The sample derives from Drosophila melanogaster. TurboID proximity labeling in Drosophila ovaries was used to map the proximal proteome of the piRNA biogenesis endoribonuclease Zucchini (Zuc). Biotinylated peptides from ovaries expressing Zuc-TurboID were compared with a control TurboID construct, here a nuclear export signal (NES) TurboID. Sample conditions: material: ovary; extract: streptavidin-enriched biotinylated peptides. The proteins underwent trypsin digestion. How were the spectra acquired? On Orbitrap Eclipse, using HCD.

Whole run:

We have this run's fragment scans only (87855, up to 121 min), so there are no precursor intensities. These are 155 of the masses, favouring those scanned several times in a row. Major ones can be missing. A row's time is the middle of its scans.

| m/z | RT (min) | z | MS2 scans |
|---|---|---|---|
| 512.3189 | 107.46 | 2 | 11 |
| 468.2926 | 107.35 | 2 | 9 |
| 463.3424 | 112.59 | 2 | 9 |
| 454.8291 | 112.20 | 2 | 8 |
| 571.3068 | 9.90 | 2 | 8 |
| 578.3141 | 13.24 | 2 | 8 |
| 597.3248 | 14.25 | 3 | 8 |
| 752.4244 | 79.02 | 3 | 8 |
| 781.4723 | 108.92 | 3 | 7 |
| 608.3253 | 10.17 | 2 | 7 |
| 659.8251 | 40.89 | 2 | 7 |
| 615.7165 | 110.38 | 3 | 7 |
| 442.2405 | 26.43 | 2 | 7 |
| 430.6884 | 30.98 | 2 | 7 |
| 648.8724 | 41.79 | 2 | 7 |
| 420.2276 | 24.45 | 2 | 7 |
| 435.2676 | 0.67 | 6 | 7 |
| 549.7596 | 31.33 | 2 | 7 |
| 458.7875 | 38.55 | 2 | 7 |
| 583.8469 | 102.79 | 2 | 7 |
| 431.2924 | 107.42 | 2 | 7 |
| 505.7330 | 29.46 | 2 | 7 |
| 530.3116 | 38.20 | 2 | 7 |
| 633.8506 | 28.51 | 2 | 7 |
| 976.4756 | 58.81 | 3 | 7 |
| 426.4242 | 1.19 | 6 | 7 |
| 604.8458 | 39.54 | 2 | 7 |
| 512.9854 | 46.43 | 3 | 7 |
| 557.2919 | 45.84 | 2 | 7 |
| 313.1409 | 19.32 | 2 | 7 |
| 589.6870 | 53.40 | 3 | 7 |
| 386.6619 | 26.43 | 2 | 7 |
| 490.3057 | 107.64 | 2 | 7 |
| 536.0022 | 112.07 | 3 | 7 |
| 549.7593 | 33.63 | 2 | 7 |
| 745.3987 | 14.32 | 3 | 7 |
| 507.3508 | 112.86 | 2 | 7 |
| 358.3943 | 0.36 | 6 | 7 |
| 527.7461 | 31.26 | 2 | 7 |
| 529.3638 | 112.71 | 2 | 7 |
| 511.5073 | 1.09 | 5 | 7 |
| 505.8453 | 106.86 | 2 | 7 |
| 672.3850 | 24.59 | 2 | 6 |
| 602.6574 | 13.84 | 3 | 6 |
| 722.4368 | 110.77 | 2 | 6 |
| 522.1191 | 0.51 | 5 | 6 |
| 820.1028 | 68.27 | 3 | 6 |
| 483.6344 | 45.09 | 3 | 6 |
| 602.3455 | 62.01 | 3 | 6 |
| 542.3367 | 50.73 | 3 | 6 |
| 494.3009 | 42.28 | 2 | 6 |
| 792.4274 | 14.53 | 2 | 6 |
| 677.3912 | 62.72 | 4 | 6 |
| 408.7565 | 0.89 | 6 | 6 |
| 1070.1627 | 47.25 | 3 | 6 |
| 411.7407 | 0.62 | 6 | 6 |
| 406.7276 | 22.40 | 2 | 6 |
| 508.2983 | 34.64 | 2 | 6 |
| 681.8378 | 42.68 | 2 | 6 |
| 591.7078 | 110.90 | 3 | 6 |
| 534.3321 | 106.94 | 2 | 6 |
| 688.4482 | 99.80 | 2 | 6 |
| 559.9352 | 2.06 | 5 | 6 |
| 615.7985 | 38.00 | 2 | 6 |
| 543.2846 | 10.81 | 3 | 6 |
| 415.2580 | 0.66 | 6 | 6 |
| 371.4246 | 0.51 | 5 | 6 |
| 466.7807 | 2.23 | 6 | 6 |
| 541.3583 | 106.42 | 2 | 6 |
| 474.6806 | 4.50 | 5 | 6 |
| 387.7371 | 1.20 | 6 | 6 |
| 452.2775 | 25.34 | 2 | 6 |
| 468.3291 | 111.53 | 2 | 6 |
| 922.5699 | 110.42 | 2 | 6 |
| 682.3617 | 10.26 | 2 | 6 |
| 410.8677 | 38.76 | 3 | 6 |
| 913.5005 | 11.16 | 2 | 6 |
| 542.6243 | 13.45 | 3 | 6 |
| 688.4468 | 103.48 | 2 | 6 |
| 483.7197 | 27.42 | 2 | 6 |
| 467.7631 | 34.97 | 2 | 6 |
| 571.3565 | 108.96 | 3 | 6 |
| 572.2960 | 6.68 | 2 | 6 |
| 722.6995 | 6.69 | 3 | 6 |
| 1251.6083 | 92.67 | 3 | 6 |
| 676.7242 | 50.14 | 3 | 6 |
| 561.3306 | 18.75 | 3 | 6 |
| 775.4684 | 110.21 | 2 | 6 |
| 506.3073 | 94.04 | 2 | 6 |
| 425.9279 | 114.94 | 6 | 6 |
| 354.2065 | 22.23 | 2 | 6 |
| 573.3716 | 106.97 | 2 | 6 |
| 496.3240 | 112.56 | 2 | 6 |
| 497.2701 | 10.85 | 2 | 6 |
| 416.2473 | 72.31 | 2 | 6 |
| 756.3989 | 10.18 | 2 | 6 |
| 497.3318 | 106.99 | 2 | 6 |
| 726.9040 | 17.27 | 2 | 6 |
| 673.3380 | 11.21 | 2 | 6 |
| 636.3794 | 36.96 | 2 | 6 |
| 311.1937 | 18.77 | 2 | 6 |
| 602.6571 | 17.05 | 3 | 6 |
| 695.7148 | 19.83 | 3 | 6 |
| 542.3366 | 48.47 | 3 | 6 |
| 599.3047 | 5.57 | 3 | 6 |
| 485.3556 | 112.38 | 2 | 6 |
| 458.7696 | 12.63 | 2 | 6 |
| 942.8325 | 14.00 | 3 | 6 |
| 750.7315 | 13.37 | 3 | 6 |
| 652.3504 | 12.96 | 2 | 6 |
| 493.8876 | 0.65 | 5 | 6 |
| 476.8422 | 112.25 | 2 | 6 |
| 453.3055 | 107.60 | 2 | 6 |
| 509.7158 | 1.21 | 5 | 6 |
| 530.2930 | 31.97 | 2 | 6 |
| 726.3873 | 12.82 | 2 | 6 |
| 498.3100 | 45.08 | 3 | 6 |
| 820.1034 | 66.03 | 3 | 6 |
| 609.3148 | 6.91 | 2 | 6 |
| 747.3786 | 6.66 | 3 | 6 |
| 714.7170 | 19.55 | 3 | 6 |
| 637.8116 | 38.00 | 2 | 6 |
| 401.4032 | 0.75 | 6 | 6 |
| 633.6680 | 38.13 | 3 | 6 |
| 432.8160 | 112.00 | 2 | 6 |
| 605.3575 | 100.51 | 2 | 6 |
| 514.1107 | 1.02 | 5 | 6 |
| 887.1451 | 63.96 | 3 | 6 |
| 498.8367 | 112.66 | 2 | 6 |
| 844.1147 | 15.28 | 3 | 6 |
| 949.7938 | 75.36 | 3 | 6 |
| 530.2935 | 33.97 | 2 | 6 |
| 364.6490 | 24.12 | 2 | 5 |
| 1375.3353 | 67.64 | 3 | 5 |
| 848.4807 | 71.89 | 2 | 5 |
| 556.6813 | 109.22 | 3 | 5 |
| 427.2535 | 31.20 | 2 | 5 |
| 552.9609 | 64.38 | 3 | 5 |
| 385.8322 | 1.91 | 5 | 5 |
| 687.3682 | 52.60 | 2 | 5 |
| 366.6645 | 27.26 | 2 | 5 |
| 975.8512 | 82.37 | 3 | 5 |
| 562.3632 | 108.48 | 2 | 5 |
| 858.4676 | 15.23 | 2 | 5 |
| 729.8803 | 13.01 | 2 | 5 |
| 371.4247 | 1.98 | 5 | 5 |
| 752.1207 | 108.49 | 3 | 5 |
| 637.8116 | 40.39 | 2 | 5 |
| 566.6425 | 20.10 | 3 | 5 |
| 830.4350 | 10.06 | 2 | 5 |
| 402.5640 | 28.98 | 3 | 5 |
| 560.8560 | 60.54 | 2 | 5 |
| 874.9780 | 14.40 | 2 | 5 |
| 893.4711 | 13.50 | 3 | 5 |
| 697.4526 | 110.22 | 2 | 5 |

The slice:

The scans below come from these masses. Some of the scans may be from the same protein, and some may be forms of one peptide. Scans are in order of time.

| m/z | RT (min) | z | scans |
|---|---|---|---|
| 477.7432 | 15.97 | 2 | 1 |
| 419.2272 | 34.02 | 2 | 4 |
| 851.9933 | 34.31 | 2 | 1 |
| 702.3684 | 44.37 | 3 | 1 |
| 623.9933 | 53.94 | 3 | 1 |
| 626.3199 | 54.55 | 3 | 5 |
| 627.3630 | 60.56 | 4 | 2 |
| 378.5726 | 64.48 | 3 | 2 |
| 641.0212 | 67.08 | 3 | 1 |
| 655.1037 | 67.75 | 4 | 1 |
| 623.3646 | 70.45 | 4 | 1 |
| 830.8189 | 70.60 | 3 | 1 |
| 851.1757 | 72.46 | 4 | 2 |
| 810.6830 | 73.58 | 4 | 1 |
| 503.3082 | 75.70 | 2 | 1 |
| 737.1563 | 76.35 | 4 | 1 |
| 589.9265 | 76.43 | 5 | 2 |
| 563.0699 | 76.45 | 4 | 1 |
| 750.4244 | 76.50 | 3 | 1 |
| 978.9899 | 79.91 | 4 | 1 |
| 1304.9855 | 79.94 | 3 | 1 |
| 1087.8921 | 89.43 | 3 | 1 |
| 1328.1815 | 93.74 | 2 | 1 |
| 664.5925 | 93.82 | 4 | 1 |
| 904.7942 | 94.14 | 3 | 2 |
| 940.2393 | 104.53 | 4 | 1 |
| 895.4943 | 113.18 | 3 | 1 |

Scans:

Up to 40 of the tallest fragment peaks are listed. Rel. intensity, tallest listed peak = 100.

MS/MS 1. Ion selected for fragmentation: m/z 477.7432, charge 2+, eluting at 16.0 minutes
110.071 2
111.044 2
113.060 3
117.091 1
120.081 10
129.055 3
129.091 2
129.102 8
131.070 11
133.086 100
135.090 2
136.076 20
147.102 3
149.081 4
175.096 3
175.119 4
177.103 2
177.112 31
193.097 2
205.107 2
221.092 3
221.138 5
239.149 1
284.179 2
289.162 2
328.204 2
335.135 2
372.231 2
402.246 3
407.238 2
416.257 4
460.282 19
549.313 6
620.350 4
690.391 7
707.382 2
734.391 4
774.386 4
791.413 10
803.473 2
Likeliest peptide: YGNAFLNR
Confidence: confident
Source protein: RE59368p (Past1, Q8IGN0)
Ions assigned: 136.08: imm(Y) | 120.08: imm(F) | 791.41: y7 | 549.31: y4 | 734.39: y6 | 175.12: y1 | 620.35: y5 | 774.39: y7-NH3 | 402.25: y3 | 221.09: b2 | 193.10: a2 | 335.14: b3 | 289.16: y2

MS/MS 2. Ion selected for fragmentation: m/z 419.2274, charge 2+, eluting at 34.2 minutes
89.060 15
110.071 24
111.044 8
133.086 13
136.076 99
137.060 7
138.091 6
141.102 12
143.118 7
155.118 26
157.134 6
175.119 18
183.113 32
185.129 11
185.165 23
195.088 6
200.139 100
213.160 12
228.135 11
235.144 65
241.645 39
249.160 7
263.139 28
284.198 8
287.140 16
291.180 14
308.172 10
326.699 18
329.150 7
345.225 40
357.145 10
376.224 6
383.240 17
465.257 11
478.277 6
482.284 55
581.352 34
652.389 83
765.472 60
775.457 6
Likeliest peptide: unknown
Several fragments fit a peptide of similar m/z: NLYVIAVHGIR (3+), giving 175.12: y1 | 228.14: b2 | 345.23: y3 | 482.28: y4 | 581.35: y5 | 652.39: y6 | 765.47: y7

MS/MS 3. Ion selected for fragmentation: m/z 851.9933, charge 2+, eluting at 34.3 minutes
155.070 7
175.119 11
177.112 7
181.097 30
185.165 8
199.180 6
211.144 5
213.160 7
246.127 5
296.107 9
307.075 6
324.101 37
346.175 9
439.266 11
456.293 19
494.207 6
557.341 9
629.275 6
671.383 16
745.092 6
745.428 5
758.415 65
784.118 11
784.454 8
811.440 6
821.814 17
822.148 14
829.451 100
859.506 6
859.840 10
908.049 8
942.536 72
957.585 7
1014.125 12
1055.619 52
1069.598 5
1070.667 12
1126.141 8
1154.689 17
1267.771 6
Likeliest peptide: no reliable match

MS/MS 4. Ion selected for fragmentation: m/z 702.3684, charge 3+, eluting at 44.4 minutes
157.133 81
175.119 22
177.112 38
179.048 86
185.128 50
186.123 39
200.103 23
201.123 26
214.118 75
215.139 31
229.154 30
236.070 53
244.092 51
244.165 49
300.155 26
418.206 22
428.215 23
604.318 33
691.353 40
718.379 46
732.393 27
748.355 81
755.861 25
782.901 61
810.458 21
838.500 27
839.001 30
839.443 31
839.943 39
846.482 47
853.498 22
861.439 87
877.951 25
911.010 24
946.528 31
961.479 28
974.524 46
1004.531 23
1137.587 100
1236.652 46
Likeliest peptide: ALDQLEAQVYILSKDEGGR
Confidence: confident
Source protein: Elongation factor Tu (EfTuM, Q86NS6)
Ions assigned: 1137.59: y10 | 861.44: y8 | 748.36: y7 | 157.13: a2 | 782.90: y14 2+ | 244.09: internal DQ | 185.13: b2 | 974.52: y9 | 718.38: y13 2+ | 1236.65: y11 | 839.94: y15 2+ 13C | 839.44: y15 2+ | 201.12: internal LS | 300.16: b3 | 428.22: b4 | 200.10: internal AQ | 418.21: y4 | 175.12: y1

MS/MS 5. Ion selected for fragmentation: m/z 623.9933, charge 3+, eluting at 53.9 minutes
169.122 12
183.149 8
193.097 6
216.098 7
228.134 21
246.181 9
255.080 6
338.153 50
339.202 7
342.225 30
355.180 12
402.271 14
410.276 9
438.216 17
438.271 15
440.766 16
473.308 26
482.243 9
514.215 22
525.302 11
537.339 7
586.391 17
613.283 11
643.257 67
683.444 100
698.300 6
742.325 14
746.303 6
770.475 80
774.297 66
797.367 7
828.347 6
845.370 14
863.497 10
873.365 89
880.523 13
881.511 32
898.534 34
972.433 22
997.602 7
Likeliest peptide: unassigned

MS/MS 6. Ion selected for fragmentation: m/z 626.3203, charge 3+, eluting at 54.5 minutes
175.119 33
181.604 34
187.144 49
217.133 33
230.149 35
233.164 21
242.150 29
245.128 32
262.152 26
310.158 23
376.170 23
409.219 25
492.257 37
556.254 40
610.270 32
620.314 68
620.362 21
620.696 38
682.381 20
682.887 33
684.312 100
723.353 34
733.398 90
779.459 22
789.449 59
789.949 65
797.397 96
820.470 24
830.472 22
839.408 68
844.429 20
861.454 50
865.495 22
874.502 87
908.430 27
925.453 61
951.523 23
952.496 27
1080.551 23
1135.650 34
Likeliest peptide: TKPFMSFIQLQM[+15.9949]FSR
Confidence: confident
Source protein: Elongation factor Tu (EfTuM, Q86NS6)
Ions assigned: 684.31: y5 | 797.40: y6 | 733.40: y6-CH4SO | 839.41: b7 | 620.31: p-H2O 3+ | 925.45: y7 | 861.45: y7-CH4SO | 556.25: y4 | 492.26: y4-CH4SO | 230.15: b2 | 723.35: internal PFMSFI | 175.12: y1 | 217.13: internal PF-CO | 245.13: internal PF | 610.27: internal PFMSF | 242.15: internal IQ | 952.50: b8 | 908.43: y7-NH3 | 262.15: y2 | 409.22: y3 | 376.17: internal PFM | 1080.55: b9

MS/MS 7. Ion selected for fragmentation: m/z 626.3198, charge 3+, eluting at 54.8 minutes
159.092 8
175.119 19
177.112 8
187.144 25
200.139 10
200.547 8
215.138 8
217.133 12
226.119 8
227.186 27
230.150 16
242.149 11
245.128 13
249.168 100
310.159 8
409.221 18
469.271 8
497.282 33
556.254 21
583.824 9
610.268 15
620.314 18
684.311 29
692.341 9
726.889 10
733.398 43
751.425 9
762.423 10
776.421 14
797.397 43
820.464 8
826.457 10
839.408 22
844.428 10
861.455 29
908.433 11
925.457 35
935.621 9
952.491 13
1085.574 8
The same precursor as scan 6 and at about the same time. Shared peaks include that scan's b7, b8, y1, y3, y4, y5, y6 and y7.
Likeliest peptide: TKPFMSFIQLQM[+15.9949]FSR
Confidence: confident
Source protein: Elongation factor Tu (EfTuM, Q86NS6)
Ions assigned: 797.40: y6 | 733.40: y6-CH4SO | 925.46: y7 | 684.31: y5 | 861.46: y7-CH4SO | 839.41: b7 | 556.25: y4 | 175.12: y1 | 409.22: y3 | 620.31: p-H2O 3+ | 230.15: b2 | 610.27: internal PFMSF | 245.13: y2-NH3 | 952.49: b8 | 908.43: y7-NH3 | 692.34: b6

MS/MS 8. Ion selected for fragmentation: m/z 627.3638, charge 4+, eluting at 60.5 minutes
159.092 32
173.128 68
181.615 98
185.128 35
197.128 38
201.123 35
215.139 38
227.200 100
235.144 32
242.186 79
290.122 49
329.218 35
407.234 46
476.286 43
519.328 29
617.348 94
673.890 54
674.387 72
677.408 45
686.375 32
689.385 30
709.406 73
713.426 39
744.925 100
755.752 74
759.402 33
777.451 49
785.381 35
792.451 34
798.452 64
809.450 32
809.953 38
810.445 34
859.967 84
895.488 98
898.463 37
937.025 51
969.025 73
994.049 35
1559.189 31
Likeliest peptide: IKSLKFATEAAITILRIDDM[+15.9949]IK
Confidence: confident
Source protein: T-complex protein 1 subunit alpha (CCT1, P12613)
Ions assigned: 744.93: y13 2+ | 895.49: y16 2+ | 617.35: y10 2+ | 859.97: y15 2+ | 242.19: b2 | 755.75: y20 3+ | 969.03: y17 2+ | 709.41: y12 2+ | 674.39: y11 2+ 13C | 173.13: internal SL-CO | 798.45: y21 3+ | 673.89: y11 2+ | 937.03: y17-CH4SO 2+ | 777.45: y14-CH4SO 2+ | 407.23: y3 | 677.41: y12-CH4SO 2+ | 476.29: internal SLKF | 809.95: y14 2+ 13C | 197.13: internal IT-H2O | 215.14: internal IT | 329.22: b3 | 201.12: internal SL | 185.13: internal AI | 809.45: y14 2+ | 686.38: y6-CH4SO

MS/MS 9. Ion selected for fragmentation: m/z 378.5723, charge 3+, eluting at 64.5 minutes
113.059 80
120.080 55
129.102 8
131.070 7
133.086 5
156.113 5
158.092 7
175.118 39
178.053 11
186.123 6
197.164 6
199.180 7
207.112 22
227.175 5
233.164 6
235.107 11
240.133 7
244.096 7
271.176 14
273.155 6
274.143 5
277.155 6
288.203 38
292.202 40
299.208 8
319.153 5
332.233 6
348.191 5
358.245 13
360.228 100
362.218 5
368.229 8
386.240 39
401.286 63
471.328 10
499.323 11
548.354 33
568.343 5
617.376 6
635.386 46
Likeliest peptide: KGSLLSFLLR
Confidence: confident
Source protein: Aldehyde dehydrogenase type III, isoform Q (Aldh-III, A0A0C4DHC8)
Ions assigned: 401.29: y3 | 120.08: imm(F) | 635.39: y5 | 386.24: b4 | 175.12: y1 | 288.20: y2 | 548.35: y4 | 207.11: internal SF-CO | 271.18: y2-NH3 | 358.25: a4 | 235.11: internal SF | 499.32: b5 | 471.33: a5 | 368.23: b4-H2O | 199.18: internal LL-CO | 158.09: y1-NH3 | 186.12: b2 | 617.38: y5-H2O | 273.16: b3 | 568.34: b6-H2O | 348.19: internal LSF | 227.18: internal LL

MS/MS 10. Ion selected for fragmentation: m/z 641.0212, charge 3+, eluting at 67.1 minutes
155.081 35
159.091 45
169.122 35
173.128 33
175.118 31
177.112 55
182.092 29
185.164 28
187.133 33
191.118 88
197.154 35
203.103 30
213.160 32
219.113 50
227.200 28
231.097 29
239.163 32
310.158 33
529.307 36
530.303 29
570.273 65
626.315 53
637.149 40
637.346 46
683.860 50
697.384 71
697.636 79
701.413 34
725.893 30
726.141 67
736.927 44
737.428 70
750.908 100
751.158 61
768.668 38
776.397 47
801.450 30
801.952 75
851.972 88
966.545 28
Likeliest peptide: FATEAAITILRIDDMIK
Confidence: probable
Source protein: T-complex protein 1 subunit alpha (CCT1, P12613)
Ions assigned: 191.12: a2 | 851.97: y15 2+ | 737.43: y13 2+ 13C | 219.11: b2 | 736.93: y13 2+ | 701.41: y12 2+ | 801.45: y14 2+

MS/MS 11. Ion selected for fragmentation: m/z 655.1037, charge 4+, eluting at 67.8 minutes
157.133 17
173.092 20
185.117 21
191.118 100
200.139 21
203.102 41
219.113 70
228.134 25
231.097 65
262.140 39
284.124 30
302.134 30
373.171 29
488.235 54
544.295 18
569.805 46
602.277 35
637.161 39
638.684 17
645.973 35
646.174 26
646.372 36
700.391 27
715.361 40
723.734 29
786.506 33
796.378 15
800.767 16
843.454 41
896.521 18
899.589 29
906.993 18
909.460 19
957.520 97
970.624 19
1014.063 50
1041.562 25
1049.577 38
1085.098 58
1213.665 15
Compared with scan 10, this peptide measures about 696.34 Da heavier. The peaks in common include scan 10's b2. Moved by the same mass, divided by the ion's charge: that scan's y12 2+ to 1049.58 (y18 2+ here), y13 2+ to 1085.10 (y19 2+ here).
Likeliest peptide: FATEAAITILRIDDMIKLNPEDK
Confidence: confident
Source protein: T-complex protein 1 subunit alpha (CCT1, P12613)
Ions assigned: 191.12: a2 | 957.52: y16 2+ | 219.11: b2 | 231.10: internal TE | 1085.10: y19 2+ | 488.24: y4 | 1014.06: y17 2+ | 203.10: internal TE-CO | 843.45: y7 | 715.36: y6 | 262.14: y2 | 1049.58: y18 2+ | 602.28: y5 | 284.12: internal ATE-H2O | 302.13: internal ATE | 373.17: y3-H2O | 723.73: y19 3+ | 173.09: internal AT | 906.99: y15 2+ | 544.30: y9 2+ | 638.68: y16 3+
Probably co-isolated: GLGLAIIAGSVLVK (2+), giving 228.13: b3 | 786.51: y8 | 899.59: y9 | 970.62: y10

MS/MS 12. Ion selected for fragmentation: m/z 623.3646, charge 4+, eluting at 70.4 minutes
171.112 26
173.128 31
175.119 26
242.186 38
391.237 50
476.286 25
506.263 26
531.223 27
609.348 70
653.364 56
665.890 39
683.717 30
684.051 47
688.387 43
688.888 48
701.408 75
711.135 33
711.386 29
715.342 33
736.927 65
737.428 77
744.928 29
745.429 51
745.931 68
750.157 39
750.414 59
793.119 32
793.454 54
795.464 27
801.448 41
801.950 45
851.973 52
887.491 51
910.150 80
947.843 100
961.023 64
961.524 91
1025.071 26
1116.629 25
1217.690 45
Against scan 8, this peptide measures about 16.00 Da lighter. Shared peaks include that scan's b2. Moved by the same mass, divided by the ion's charge: that scan's y3 to 391.24, y10 2+ to 609.35, y11 2+ to 665.89, y12 2+ to 701.41, y13 2+ to 736.93.
Likeliest peptide: IKSLKFATEAAITILRIDDMIK
Confidence: confident
Source protein: T-complex protein 1 subunit alpha (CCT1, P12613)
Ions assigned: 961.52: y17 2+ 13C | 737.43: y13 2+ 13C | 701.41: y12 2+ | 609.35: y10 2+ | 736.93: y13 2+ | 961.02: y17 2+ | 793.45: y21 3+ 13C | 851.97: y15 2+ | 887.49: y16 2+ | 391.24: y3 | 684.05: y18 3+ 13C | 1217.69: y10 | 801.95: y14 2+ 13C | 801.45: y14 2+ | 665.89: y11 2+ | 242.19: b2 | 793.12: y21 3+ | 683.72: y18 3+ | 506.26: y4 | 1025.07: y18 2+ | 476.29: internal SLKF

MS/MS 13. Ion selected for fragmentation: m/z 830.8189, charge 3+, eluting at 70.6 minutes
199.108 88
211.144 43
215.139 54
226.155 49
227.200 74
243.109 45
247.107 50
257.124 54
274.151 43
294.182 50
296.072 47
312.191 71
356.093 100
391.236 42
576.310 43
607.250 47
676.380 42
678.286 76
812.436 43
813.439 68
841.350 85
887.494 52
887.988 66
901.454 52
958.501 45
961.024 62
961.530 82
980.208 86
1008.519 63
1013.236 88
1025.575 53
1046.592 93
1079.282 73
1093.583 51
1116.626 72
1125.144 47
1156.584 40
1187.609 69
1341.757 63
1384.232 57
Same neutral mass as scan 12, at another charge and at about the same time. Shared peaks include scan 12's y3, y16 2+ and y17 2+.
Likeliest peptide: IKSLKFATEAAITILRIDDMIK
Confidence: possible
Source protein: T-complex protein 1 subunit alpha (CCT1, P12613), if the peptide is right
Ions assigned: 961.53: y17 2+ 13C | 1116.63: y9 | 312.19: b3-NH3 | 887.99: y16 2+ 13C | 961.02: y17 2+ | 887.49: y16 2+ | 1125.14: y20 2+ | 391.24: y3
Probably co-isolated: AANQPESTIVVVGTVTDDARLLVVPKLTVC[+57.0215]ALHVTQTAR (5+), giving 257.12: b3 | 576.31: y5 | 812.44: y7 | 1156.58: y10

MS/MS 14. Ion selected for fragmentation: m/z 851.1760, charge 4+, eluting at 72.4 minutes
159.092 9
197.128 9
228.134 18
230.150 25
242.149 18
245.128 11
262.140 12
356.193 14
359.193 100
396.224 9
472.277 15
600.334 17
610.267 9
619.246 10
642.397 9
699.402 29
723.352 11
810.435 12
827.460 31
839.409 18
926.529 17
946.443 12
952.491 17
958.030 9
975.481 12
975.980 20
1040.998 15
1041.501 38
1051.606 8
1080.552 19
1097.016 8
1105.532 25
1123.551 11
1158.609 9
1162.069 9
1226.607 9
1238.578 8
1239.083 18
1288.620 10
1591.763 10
Relative to scan 6, this peptide measures about 1524.74 Da heavier. Shared peaks include that scan's b2, b7, b8 and b9.
Likeliest peptide: TKPFMSFIQLQMFSRTWDC[+57.0215]AVQVQIPDK
Confidence: probable
Source protein: Elongation factor Tu (EfTuM, Q86NS6)
Ions assigned: 359.19: y3 | 827.46: y7 | 699.40: y6 | 230.15: b2 | 975.98: y16 2+ 13C | 1080.55: b9 | 242.15: internal IQ | 228.13: internal VQ | 839.41: b7 | 1239.08: b20 2+ 13C | 600.33: y5 | 952.49: b8 | 926.53: y8 | 472.28: y4 | 1041.00: y17 2+ | 356.19: internal QVQ | 810.44: y7-NH3 | 975.48: y16 2+ | 262.14: y2 | 245.13: internal PF | 723.35: internal PFMSFI | 159.09: imm(W) | 610.27: internal PFMSF | 1238.58: b20 2+

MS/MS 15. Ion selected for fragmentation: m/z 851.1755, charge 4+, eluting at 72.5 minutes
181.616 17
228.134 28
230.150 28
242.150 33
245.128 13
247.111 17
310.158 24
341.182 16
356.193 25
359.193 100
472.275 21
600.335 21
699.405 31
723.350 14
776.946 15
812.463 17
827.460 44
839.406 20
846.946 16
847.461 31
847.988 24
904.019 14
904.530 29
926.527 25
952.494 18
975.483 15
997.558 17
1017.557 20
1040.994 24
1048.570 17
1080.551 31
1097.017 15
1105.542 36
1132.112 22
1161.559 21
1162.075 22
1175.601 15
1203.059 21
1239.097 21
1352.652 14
The same precursor as scan 14 and at about the same time. Recurring here: that scan's y3, y4, y5, y6, y7, y8, y16 2+ and y17 2+.
Likeliest peptide: TKPFMSFIQLQMFSRTWDC[+57.0215]AVQVQIPDK
Confidence: probable
Source protein: Elongation factor Tu (EfTuM, Q86NS6)
Ions assigned: 359.19: y3 | 827.46: y7 | 242.15: internal IQ | 699.41: y6 | 1080.55: b9 | 230.15: b2 | 228.13: internal VQ | 356.19: internal QVQ | 926.53: y8 | 1040.99: y17 2+ | 1161.56: y19 2+ | 472.28: y4 | 600.34: y5 | 1203.06: b19 2+ | 839.41: b7 | 952.49: b8 | 997.56: y9 | 341.18: y3-H2O | 975.48: y16 2+ | 723.35: internal PFMSFI | 245.13: internal PF

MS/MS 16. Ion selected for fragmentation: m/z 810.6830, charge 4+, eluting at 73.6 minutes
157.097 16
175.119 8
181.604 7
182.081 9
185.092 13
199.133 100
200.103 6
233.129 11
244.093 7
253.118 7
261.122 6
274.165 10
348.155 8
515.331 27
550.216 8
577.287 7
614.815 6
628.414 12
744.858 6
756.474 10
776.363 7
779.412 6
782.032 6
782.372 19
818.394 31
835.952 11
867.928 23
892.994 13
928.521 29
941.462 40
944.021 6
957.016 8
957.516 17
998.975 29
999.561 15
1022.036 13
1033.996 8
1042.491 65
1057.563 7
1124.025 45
Likeliest peptide: VLKSTVTGVEMFHQILEEAQAGDQLGALVR
Confidence: probable
Source protein: Elongation factor Tu (EfTuM, Q86NS6)
Ions assigned: 928.52: y9 | 515.33: y5 | 957.52: b17 2+ 13C | 999.56: y10 | 835.95: b15 2+ | 756.47: y7 | 957.02: b17 2+ | 175.12: y1 | 779.41: b14 2+

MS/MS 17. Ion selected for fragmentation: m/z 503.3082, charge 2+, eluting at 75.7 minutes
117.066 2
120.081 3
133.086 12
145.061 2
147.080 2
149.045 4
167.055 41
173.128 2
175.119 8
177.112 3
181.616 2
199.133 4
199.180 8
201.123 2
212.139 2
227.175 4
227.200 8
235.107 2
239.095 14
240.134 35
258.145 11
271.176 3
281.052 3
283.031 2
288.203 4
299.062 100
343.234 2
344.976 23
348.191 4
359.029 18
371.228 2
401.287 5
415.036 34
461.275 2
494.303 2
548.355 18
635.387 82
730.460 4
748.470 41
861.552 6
Relative to scan 9, the neutral mass is about 128.09 Da lighter. Recurring here: that scan's y1, y2, y3, y4 and y5. Moved by the same mass: that scan's b3 to 145.06 (b2 here), b4 to 258.15 (b3 here), b5 to 371.23 (b4 here).
Likeliest peptide: GSLLSFLLR
Confidence: confident
Source protein: Aldehyde dehydrogenase type III, isoform Q (Aldh-III, A0A0C4DHC8)
Ions assigned: 635.39: y5 | 748.47: y6 | 240.13: b3-H2O | 548.36: y4 | 258.15: b3 | 175.12: y1 | 199.18: internal LL-CO | 861.55: y7 | 401.29: y3 | 288.20: y2 | 348.19: internal LSF | 730.46: y6-H2O | 227.18: internal LL | 271.18: y2-NH3 | 120.08: imm(F) | 201.12: internal SL | 343.23: a4 | 173.13: internal SL-CO | 145.06: b2 | 235.11: internal SF | 117.07: a2 | 371.23: b4 | 461.28: internal LLSF | 494.30: p-H2O 2+

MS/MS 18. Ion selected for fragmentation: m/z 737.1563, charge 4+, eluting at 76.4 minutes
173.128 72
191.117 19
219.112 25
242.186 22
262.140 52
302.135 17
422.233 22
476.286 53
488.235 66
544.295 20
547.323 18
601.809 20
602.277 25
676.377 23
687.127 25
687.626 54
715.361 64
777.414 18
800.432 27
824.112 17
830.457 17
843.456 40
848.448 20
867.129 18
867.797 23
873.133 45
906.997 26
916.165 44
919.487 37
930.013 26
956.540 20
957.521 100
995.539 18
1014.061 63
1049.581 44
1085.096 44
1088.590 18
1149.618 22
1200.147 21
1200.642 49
Relative to scan 11, the neutral mass is about 328.21 Da heavier. The peaks in common include scan 11's y6, y7, y9 2+, y15 2+, y16 2+, y17 2+, y18 2+ and y19 2+. Moved by the same mass: scan 11's b2 to 547.32 (b5 here).
Likeliest peptide: SLKFATEAAITILRIDDMIKLNPEDK
Confidence: confident
Source protein: T-complex protein 1 subunit alpha (CCT1, P12613)
Ions assigned: 957.52: y16 2+ | 173.13: a2 | 488.24: y4 | 715.36: y6 | 1014.06: y17 2+ | 476.29: b4 | 262.14: y2 | 1200.64: y21 2+ 13C | 873.13: y23 3+ | 1085.10: y19 2+ | 1049.58: y18 2+ | 843.46: y7 | 919.49: b9 | 800.43: y21 3+ | 907.00: y15 2+ | 930.01: b17 2+ | 219.11: internal FA | 687.13: y24 4+ | 602.28: y5 | 676.38: y17 3+ | 422.23: y7 2+ | 1149.62: y20 2+ | 242.19: internal LK | 1200.15: y21 2+ | 956.54: y8 | 601.81: y10 2+ | 544.30: y9 2+ | 848.45: b8 | 191.12: internal FA-CO | 547.32: b5 | 995.54: b18 2+ | 777.41: b7 | 302.14: internal ATE | 824.11: y22 3+

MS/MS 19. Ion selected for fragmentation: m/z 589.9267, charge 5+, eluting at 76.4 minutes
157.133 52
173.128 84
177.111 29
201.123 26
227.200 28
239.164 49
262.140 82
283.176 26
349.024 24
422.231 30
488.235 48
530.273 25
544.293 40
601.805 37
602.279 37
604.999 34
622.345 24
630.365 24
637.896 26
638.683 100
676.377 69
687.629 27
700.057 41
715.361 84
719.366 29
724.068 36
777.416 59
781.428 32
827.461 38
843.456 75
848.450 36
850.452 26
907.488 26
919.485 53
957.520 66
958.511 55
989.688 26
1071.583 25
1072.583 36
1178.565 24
The same neutral mass as scan 18, at another charge and at about the same time. Shared peaks include scan 18's y5, y6, y7, y7 2+, y9 2+, y10 2+, y16 2+ and y17 3+.
Likeliest peptide: SLKFATEAAITILRIDDMIKLNPEDK
Confidence: confident
Source protein: T-complex protein 1 subunit alpha (CCT1, P12613)
Ions assigned: 638.68: y16 3+ | 173.13: a2 | 715.36: y6 | 262.14: y2 | 843.46: y7 | 676.38: y17 3+ | 957.52: y16 2+ | 777.42: b7 | 919.49: b9 | 488.24: y4 | 700.06: y18 3+ | 544.29: y9 2+ | 601.81: y10 2+ | 602.28: y5 | 848.45: b8 | 605.00: y15 3+ | 422.23: y7 2+ | 201.12: b2 | 850.45: y14 2+ | 630.37: b6-H2O

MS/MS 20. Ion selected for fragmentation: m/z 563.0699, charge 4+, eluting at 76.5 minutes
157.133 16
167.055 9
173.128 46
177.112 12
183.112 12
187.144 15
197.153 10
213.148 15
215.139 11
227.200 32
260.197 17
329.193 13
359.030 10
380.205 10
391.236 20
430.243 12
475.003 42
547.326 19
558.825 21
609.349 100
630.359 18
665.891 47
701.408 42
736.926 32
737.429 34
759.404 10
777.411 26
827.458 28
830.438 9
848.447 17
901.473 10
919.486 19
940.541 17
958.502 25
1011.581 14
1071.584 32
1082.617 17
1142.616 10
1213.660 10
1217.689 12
Against scan 12, the neutral mass is about 241.18 Da lighter. The peaks in common include that scan's y3, y10, y10 2+, y11 2+, y12 2+ and y13 2+.
Likeliest peptide: SLKFATEAAITILRIDDMIK
Confidence: probable
Source protein: T-complex protein 1 subunit alpha (CCT1, P12613)
Ions assigned: 609.35: y10 2+ | 665.89: y11 2+ | 173.13: a2 | 701.41: y12 2+ | 737.43: y13 2+ 13C | 736.93: y13 2+ | 777.41: b7 | 558.83: y9 2+ | 391.24: y3 | 547.33: b5 | 919.49: b9 | 630.36: b6-H2O | 848.45: b8 | 260.20: y2 | 187.14: internal IT-CO | 183.11: b2-H2O | 1217.69: y10 | 215.14: internal IT | 759.40: b7-H2O | 901.47: b9-H2O | 380.21: b7-H2O 2+ | 830.44: b8-H2O

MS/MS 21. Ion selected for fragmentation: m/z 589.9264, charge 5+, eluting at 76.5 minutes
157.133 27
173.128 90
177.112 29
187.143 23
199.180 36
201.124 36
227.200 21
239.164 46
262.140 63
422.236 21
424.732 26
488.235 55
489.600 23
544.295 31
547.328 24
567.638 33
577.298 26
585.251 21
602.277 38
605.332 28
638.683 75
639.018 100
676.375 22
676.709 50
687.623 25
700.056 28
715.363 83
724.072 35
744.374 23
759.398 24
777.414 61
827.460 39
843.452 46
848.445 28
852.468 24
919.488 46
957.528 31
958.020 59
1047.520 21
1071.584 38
The same neutral mass as scan 18, in a different charge state and at about the same time. Shared peaks include that scan's y4, y5, y6, y7, y7 2+, y9 2+, y16 2+ and y17 3+.
Likeliest peptide: SLKFATEAAITILRIDDMIKLNPEDK
Confidence: confident
Source protein: T-complex protein 1 subunit alpha (CCT1, P12613)
Ions assigned: 639.02: y16 3+ 13C | 173.13: a2 | 715.36: y6 | 638.68: y16 3+ | 262.14: y2 | 777.41: b7 | 488.24: y4 | 676.71: y17 3+ 13C | 919.49: b9 | 843.45: y7 | 602.28: y5 | 201.12: b2 | 544.30: y9 2+ | 957.53: y16 2+ | 848.45: b8 | 700.06: y18 3+ | 424.73: b8 2+ | 547.33: b5 | 759.40: b7-H2O | 676.38: y17 3+ | 585.25: y5-NH3 | 422.24: y7 2+

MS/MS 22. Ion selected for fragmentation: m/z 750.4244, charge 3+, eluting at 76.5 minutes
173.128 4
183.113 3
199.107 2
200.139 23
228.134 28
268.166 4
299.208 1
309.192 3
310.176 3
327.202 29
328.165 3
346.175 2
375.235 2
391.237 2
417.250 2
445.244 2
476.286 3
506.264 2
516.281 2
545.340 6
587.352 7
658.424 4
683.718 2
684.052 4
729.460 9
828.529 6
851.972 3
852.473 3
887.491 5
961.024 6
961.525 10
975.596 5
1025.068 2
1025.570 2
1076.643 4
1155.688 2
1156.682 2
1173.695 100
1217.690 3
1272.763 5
Against scan 12, the neutral mass is about 241.18 Da lighter. Shared peaks include scan 12's y3, y4, y10, y15 2+, y16 2+, y17 2+, y18 2+ and y18 3+.
Likeliest peptide: SLKFATEAAITILRIDDMIK
Confidence: probable
Source protein: T-complex protein 1 subunit alpha (CCT1, P12613)
Ions assigned: 961.53: y17 2+ 13C | 961.02: y17 2+ | 887.49: y16 2+ | 173.13: a2 | 684.05: y18 3+ 13C | 476.29: b4 | 852.47: y15 2+ 13C | 1217.69: y10 | 183.11: b2-H2O | 851.97: y15 2+ | 1025.57: y18 2+ 13C | 391.24: y3 | 683.72: y18 3+ | 1025.07: y18 2+ | 506.26: y4
Probably co-isolated: NLVPTFVALGLSLR (2+), giving 228.13: b2 | 327.20: b3 | 375.24: y3 | 545.34: y5 | 658.42: y6 | 729.46: y7 | 828.53: y8 | 975.60: y9 | 1076.64: y10 | 1173.70: y11 | 1272.76: y12

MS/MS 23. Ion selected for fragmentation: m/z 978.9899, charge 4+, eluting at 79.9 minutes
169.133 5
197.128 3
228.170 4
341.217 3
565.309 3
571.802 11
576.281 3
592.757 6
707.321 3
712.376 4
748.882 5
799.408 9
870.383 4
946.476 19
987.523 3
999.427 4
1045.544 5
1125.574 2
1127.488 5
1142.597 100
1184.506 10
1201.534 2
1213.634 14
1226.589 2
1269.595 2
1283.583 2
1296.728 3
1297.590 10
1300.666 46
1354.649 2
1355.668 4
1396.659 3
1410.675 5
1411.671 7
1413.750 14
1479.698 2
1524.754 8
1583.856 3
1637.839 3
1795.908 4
Likeliest peptide: YFPSQGFPSYYYPFLNQPGYLSPLVAVQFNSPPK
Confidence: possible
Source protein: Sodium/potassium-transporting ATPase subunit beta-1 (nrv1, Q24046), if the peptide is right
Ions assigned: 799.41: y7-H2O | 987.52: y9 | 341.22: y3 | 1296.73: y12
Probably co-isolated: VKPPFYAMYEQGLISAPVFSFYLNR (3+), giving 228.17: b2 | 565.31: y4 | 712.38: y5 | 946.48: y7 | 1045.54: y8 | 1142.60: y9 | 1213.63: y10 | 1226.59: b10 | 1300.67: y11 | 1354.65: b11 | 1411.67: b12 | 1413.75: y12 | 1524.75: b13 | 1583.86: y14 | 1637.84: b14 | 1795.91: b16

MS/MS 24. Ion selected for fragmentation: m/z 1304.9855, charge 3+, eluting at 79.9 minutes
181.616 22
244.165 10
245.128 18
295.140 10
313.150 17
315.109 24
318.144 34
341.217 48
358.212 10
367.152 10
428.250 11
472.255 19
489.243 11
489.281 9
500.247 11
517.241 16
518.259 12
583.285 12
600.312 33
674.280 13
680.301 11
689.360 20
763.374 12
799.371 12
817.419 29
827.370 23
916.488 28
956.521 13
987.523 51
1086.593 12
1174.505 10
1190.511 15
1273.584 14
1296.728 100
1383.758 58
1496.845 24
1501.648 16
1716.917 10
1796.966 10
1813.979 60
Likeliest peptide: YFPSQGFPSYYYPFLNQPGYLSPLVAVQFNSPPK
Confidence: probable
Source protein: Sodium/potassium-transporting ATPase subunit beta-1 (nrv1, Q24046)
Ions assigned: 1296.73: y12 | 1813.98: y17 | 1383.76: y13 | 987.52: y9 | 341.22: y3 | 318.14: internal PGY | 600.31: internal PFLNQ | 817.42: y7 | 916.49: y8 | 1496.85: y14 | 827.37: b7 | 689.36: y6 | 472.26: internal PFLN | 245.13: internal FP | 313.15: internal PSQ | 517.24: internal PSQGF | 674.28: internal PSYYY | 799.37: a7 | 518.26: internal PGYLS | 1086.59: y10 | 489.24: internal VQFN | 428.25: y4 | 680.30: b6 | 295.14: internal PSQ-H2O | 358.21: internal PFL | 1796.97: y17-NH3 | 244.17: y2 | 1716.92: y16

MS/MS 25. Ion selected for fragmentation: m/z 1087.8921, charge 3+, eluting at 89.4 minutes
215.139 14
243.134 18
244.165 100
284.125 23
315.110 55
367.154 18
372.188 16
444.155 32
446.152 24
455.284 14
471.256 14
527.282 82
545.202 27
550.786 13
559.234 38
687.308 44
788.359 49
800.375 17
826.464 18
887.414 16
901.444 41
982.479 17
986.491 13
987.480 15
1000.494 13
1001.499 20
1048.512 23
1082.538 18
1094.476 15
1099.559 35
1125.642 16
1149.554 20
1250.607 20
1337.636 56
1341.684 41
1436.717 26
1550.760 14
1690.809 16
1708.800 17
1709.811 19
Likeliest peptide: ITDNDIQSLVLEIVGTNVSTTFITC[+57.0215]PADPK
Confidence: confident
Source protein: Cilia- and flagella-associated protein 20 (Bug22, Q9VKV8)
Ions assigned: 244.17: y2 | 527.28: y5 | 1337.64: y12 | 788.36: y7 | 687.31: y6 | 1341.68: b12 | 901.44: y8 | 559.23: b5 | 1099.56: b10 | 444.16: internal C[+57.0215]PAD | 1436.72: y13 | 446.15: internal TDND | 1048.51: y9 | 284.13: internal PAD | 1250.61: y11 | 1149.55: y10 | 1709.81: y16 13C | 243.13: internal LE | 1082.54: b10-NH3 | 800.38: b7 | 982.48: b9-H2O | 1708.80: y16 | 1690.81: y16-H2O | 372.19: internal VGTN | 887.41: b8 | 215.14: b2 | 1550.76: y14 | 455.28: internal LVLE | 1000.49: b9

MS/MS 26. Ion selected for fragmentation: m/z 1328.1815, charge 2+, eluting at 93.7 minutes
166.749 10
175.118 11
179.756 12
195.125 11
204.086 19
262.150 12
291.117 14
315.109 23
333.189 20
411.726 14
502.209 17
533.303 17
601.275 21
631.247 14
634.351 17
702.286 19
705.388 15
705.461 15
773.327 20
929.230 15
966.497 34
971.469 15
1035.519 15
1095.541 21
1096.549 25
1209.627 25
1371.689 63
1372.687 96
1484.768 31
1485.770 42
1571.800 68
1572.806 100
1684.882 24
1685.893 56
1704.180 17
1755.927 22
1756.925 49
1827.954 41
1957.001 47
Likeliest peptide: VVAGGGC[+57.0215]VEAALSIYLENFATSLASR
Confidence: confident
Source protein: T-complex protein 1 subunit alpha (CCT1, P12613)
Ions assigned: 1572.81: y14 13C | 1372.69: y12 13C | 1571.80: y14 | 1371.69: y12 | 1485.77: y13 13C | 966.50: y9 | 1484.77: y13 | 1096.55: y10 13C | 1684.88: y15 | 1755.93: y16 | 601.28: b7 | 1095.54: y10 | 333.19: y3 | 634.35: y6 | 533.30: y5 | 705.39: y7 | 262.15: y2 | 175.12: y1

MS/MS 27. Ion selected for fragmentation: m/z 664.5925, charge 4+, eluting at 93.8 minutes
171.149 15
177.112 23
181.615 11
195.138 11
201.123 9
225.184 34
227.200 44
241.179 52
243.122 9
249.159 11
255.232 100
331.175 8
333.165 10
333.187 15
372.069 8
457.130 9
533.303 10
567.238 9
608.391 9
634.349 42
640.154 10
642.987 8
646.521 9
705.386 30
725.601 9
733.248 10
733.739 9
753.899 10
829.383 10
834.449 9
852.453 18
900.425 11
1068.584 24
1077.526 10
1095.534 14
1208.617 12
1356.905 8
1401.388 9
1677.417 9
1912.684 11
Same neutral mass as scan 26, in a different charge state and at about the same time. Shared peaks include that scan's y3, y5, y6, y7 and y10.
Likeliest peptide: VVAGGGC[+57.0215]VEAALSIYLENFATSLASR
Confidence: probable
Source protein: T-complex protein 1 subunit alpha (CCT1, P12613)
Ions assigned: 634.35: y6 | 705.39: y7 | 852.45: y8 | 171.15: a2 | 333.19: y3 | 1095.53: y10 | 1208.62: y11 | 900.43: b10 | 1077.53: y10-H2O | 533.30: y5 | 829.38: b9 | 834.45: y8-H2O

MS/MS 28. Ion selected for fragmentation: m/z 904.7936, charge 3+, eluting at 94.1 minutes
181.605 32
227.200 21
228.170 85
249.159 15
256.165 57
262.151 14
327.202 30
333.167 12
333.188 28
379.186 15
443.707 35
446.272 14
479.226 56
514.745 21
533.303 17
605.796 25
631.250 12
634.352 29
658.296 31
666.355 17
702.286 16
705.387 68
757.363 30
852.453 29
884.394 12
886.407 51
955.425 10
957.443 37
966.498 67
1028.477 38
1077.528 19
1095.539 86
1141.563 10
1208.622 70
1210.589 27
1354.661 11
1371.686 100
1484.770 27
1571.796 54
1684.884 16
Compared with scan 26, this peptide measures about 57.01 Da heavier. Shared peaks include scan 26's y6, y7, y9, y10, y12, y13, y14 and y15. Moved by the same mass: that scan's b7 to 658.30.
Likeliest peptide: [+57.0215]-VVAGGGC[+57.0215]VEAALSIYLENFATSLASR
Confidence: likely
Source protein: T-complex protein 1 subunit alpha (CCT1, P12613), if the peptide is right
Ions assigned: 1371.69: y12 | 1095.54: y10 | 228.17: a2 | 1208.62: y11 | 705.39: y7 | 966.50: y9 | 256.17: b2 | 1571.80: y14 | 886.41: b9 | 1028.48: b11 | 957.44: b10 | 658.30: b7 | 327.20: b3 | 757.36: b8 | 634.35: y6 | 852.45: y8 | 333.19: y3 | 1484.77: y13 | 1210.59: b13-H2O | 1077.53: y10-H2O | 533.30: y5 | 1684.88: y15 | 262.15: y2 | 446.27: y4 | 1354.66: y12-NH3 | 1141.56: b12

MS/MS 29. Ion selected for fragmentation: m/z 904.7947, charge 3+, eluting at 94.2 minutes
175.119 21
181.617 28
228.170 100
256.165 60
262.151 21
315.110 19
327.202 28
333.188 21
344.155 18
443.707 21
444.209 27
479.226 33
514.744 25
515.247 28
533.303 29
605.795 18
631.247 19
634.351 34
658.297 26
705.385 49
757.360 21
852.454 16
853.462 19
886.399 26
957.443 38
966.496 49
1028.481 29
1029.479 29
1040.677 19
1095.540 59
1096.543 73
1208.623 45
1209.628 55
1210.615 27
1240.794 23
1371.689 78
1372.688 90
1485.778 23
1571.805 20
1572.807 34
Relative to scan 26, the neutral mass is about 57.01 Da heavier. Shared peaks include that scan's y3, y5, y6, y7, y9, y10, y12 and y14. Moved by the same mass: that scan's b7 to 658.30.
Likeliest peptide: [+57.0215]-VVAGGGC[+57.0215]VEAALSIYLENFATSLASR
Confidence: likely
Source protein: T-complex protein 1 subunit alpha (CCT1, P12613), if the peptide is right
Ions assigned: 228.17: a2 | 1372.69: y12 13C | 1371.69: y12 | 1096.54: y10 13C | 256.17: b2 | 1095.54: y10 | 1209.63: y11 13C | 966.50: y9 | 705.39: y7 | 1208.62: y11 | 957.44: b10 | 634.35: y6 | 1572.81: y14 13C | 533.30: y5 | 1029.48: b11 13C | 1028.48: b11 | 327.20: b3 | 886.40: b9 | 658.30: b7 | 333.19: y3 | 175.12: y1 | 757.36: b8 | 262.15: y2 | 1571.81: y14 | 852.45: y8

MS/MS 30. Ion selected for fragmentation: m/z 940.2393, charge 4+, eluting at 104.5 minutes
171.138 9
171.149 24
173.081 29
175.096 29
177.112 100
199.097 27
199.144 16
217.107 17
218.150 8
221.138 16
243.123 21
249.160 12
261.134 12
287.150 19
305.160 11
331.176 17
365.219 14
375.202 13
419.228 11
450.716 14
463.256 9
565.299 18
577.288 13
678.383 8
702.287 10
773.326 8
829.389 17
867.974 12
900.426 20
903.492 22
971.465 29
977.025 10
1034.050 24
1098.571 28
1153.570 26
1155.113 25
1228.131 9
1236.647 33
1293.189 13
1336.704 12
Likeliest peptide: VVAGGGC[+57.0215]VEAALSIYLENFATSLASREQLAIAEFAK as its M+2 isotope
Confidence: probable
Source protein: T-complex protein 1 subunit alpha (CCT1, P12613)
Ions assigned: 1236.65: y22 2+ | 971.47: b11 | 1098.57: y20 2+ | 1153.57: b13-H2O | 1155.11: y21 2+ | 171.15: a2 | 1034.05: y19 2+ | 903.49: y17 2+ | 900.43: b10 | 565.30: y5 | 829.39: b9 | 199.14: b2 | 365.22: y3 | 1293.19: y23 2+ | 867.97: y16 2+ | 1336.70: y24 2+ | 977.03: y18 2+ | 1228.13: y22-NH3 2+ | 678.38: y6 | 218.15: y2

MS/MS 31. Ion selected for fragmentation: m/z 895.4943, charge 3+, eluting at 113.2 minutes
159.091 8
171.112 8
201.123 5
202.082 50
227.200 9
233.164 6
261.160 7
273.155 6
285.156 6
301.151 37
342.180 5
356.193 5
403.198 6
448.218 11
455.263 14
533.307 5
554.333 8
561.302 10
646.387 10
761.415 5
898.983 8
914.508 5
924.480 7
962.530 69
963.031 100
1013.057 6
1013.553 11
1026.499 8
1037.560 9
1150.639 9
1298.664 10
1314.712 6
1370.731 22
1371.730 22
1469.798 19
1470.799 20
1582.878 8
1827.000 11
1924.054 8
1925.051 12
Likeliest peptide: SNVFIVTPPFIVGYLIYDLTERK
Confidence: confident
Source protein: Cytochrome b-c1 complex subunit 8 (UQCR-Q, Q9VVH5)
Ions assigned: 963.03: y16 2+ 13C | 962.53: y16 2+ | 202.08: b2 | 301.15: b3 | 1371.73: y11 13C | 1370.73: y11 | 1470.80: y12 13C | 1469.80: y12 | 455.26: internal PPFI | 1925.05: b17 13C | 1827.00: y15 | 1013.55: y17 2+ 13C | 448.22: b4 | 561.30: b5 | 646.39: y5 | 1150.64: y9 | 1037.56: y8 | 1582.88: y13 | 1924.05: b17 | 554.33: internal PPFIV | 261.16: internal FI | 924.48: y7 | 273.16: a3 | 1013.06: y17 2+ | 233.16: internal FI-CO | 201.12: internal VT | 342.18: internal PPF | 533.31: y4 | 761.42: b7

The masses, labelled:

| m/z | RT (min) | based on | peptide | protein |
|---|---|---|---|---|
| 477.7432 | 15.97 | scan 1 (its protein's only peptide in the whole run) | YGNAFLNR | Past1 (rests on one peptide) |
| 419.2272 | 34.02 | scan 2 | not assigned | - |
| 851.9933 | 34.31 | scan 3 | not assigned | - |
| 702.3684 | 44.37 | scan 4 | ALDQLEAQVYILSKDEGGR | EfTuM |
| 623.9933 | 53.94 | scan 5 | not assigned | - |
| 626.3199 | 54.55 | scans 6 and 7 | TKPFMSFIQLQM[+15.9949]FSR | EfTuM |
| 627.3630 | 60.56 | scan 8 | IKSLKFATEAAITILRIDDM[+15.9949]IK | CCT1 |
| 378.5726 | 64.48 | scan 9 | KGSLLSFLLR | Aldh-III |
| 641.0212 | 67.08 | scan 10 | FATEAAITILRIDDMIK | CCT1 |
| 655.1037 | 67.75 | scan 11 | FATEAAITILRIDDMIKLNPEDK | CCT1 |
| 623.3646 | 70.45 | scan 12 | IKSLKFATEAAITILRIDDMIK | CCT1 |
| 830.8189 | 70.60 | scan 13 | IKSLKFATEAAITILRIDDMIK (uncertain) | CCT1, if the peptide is right |
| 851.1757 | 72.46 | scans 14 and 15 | TKPFMSFIQLQMFSRTWDC[+57.0215]AVQVQIPDK | EfTuM |
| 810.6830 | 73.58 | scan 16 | VLKSTVTGVEMFHQILEEAQAGDQLGALVR | EfTuM |
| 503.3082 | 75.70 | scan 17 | GSLLSFLLR | Aldh-III |
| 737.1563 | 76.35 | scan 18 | SLKFATEAAITILRIDDMIKLNPEDK | CCT1 |
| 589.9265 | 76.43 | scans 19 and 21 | SLKFATEAAITILRIDDMIKLNPEDK | CCT1 |
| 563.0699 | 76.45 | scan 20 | SLKFATEAAITILRIDDMIK | CCT1 |
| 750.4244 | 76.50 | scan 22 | SLKFATEAAITILRIDDMIK | CCT1 |
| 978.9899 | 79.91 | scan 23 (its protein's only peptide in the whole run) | YFPSQGFPSYYYPFLNQPGYLSPLVAVQFNSPPK (uncertain) | nrv1, if the peptide is right (rests on one peptide) |
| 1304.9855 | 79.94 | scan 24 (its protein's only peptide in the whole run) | YFPSQGFPSYYYPFLNQPGYLSPLVAVQFNSPPK | nrv1 (rests on one peptide) |
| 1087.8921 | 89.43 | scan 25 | ITDNDIQSLVLEIVGTNVSTTFITC[+57.0215]PADPK | Bug22 |
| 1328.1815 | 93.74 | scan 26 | VVAGGGC[+57.0215]VEAALSIYLENFATSLASR | CCT1 |
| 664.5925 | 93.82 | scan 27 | VVAGGGC[+57.0215]VEAALSIYLENFATSLASR | CCT1 |
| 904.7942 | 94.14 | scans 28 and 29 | [+57.0215]-VVAGGGC[+57.0215]VEAALSIYLENFATSLASR (uncertain) | CCT1, if the peptide is right |
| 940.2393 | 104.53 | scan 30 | VVAGGGC[+57.0215]VEAALSIYLENFATSLASREQLAIAEFAK as its M+2 isotope | CCT1 |
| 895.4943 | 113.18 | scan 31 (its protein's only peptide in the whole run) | SNVFIVTPPFIVGYLIYDLTERK | UQCR-Q (rests on one peptide) |

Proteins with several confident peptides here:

- Scans 4, 6, 7, 14, 15 and 16: 4 peptides of Elongation factor Tu (EfTuM, Q86NS6). These scans cover residues 322-351 and 372-418 of its 489 residues.
- Scans 8, 10, 11, 12, 18, 19, 20, 21, 22, 26, 27 and 30: 7 peptides of T-complex protein 1 subunit alpha (CCT1, P12613). These scans cover residues 411-446 and 514-541 of its 557 residues. Scans 13, 28 and 29 may belong here too.
- Scans 9 and 17: 2 peptides of Aldehyde dehydrogenase type III, isoform Q (Aldh-III, A0A0C4DHC8). These scans cover residues 518-527 of its 564 residues.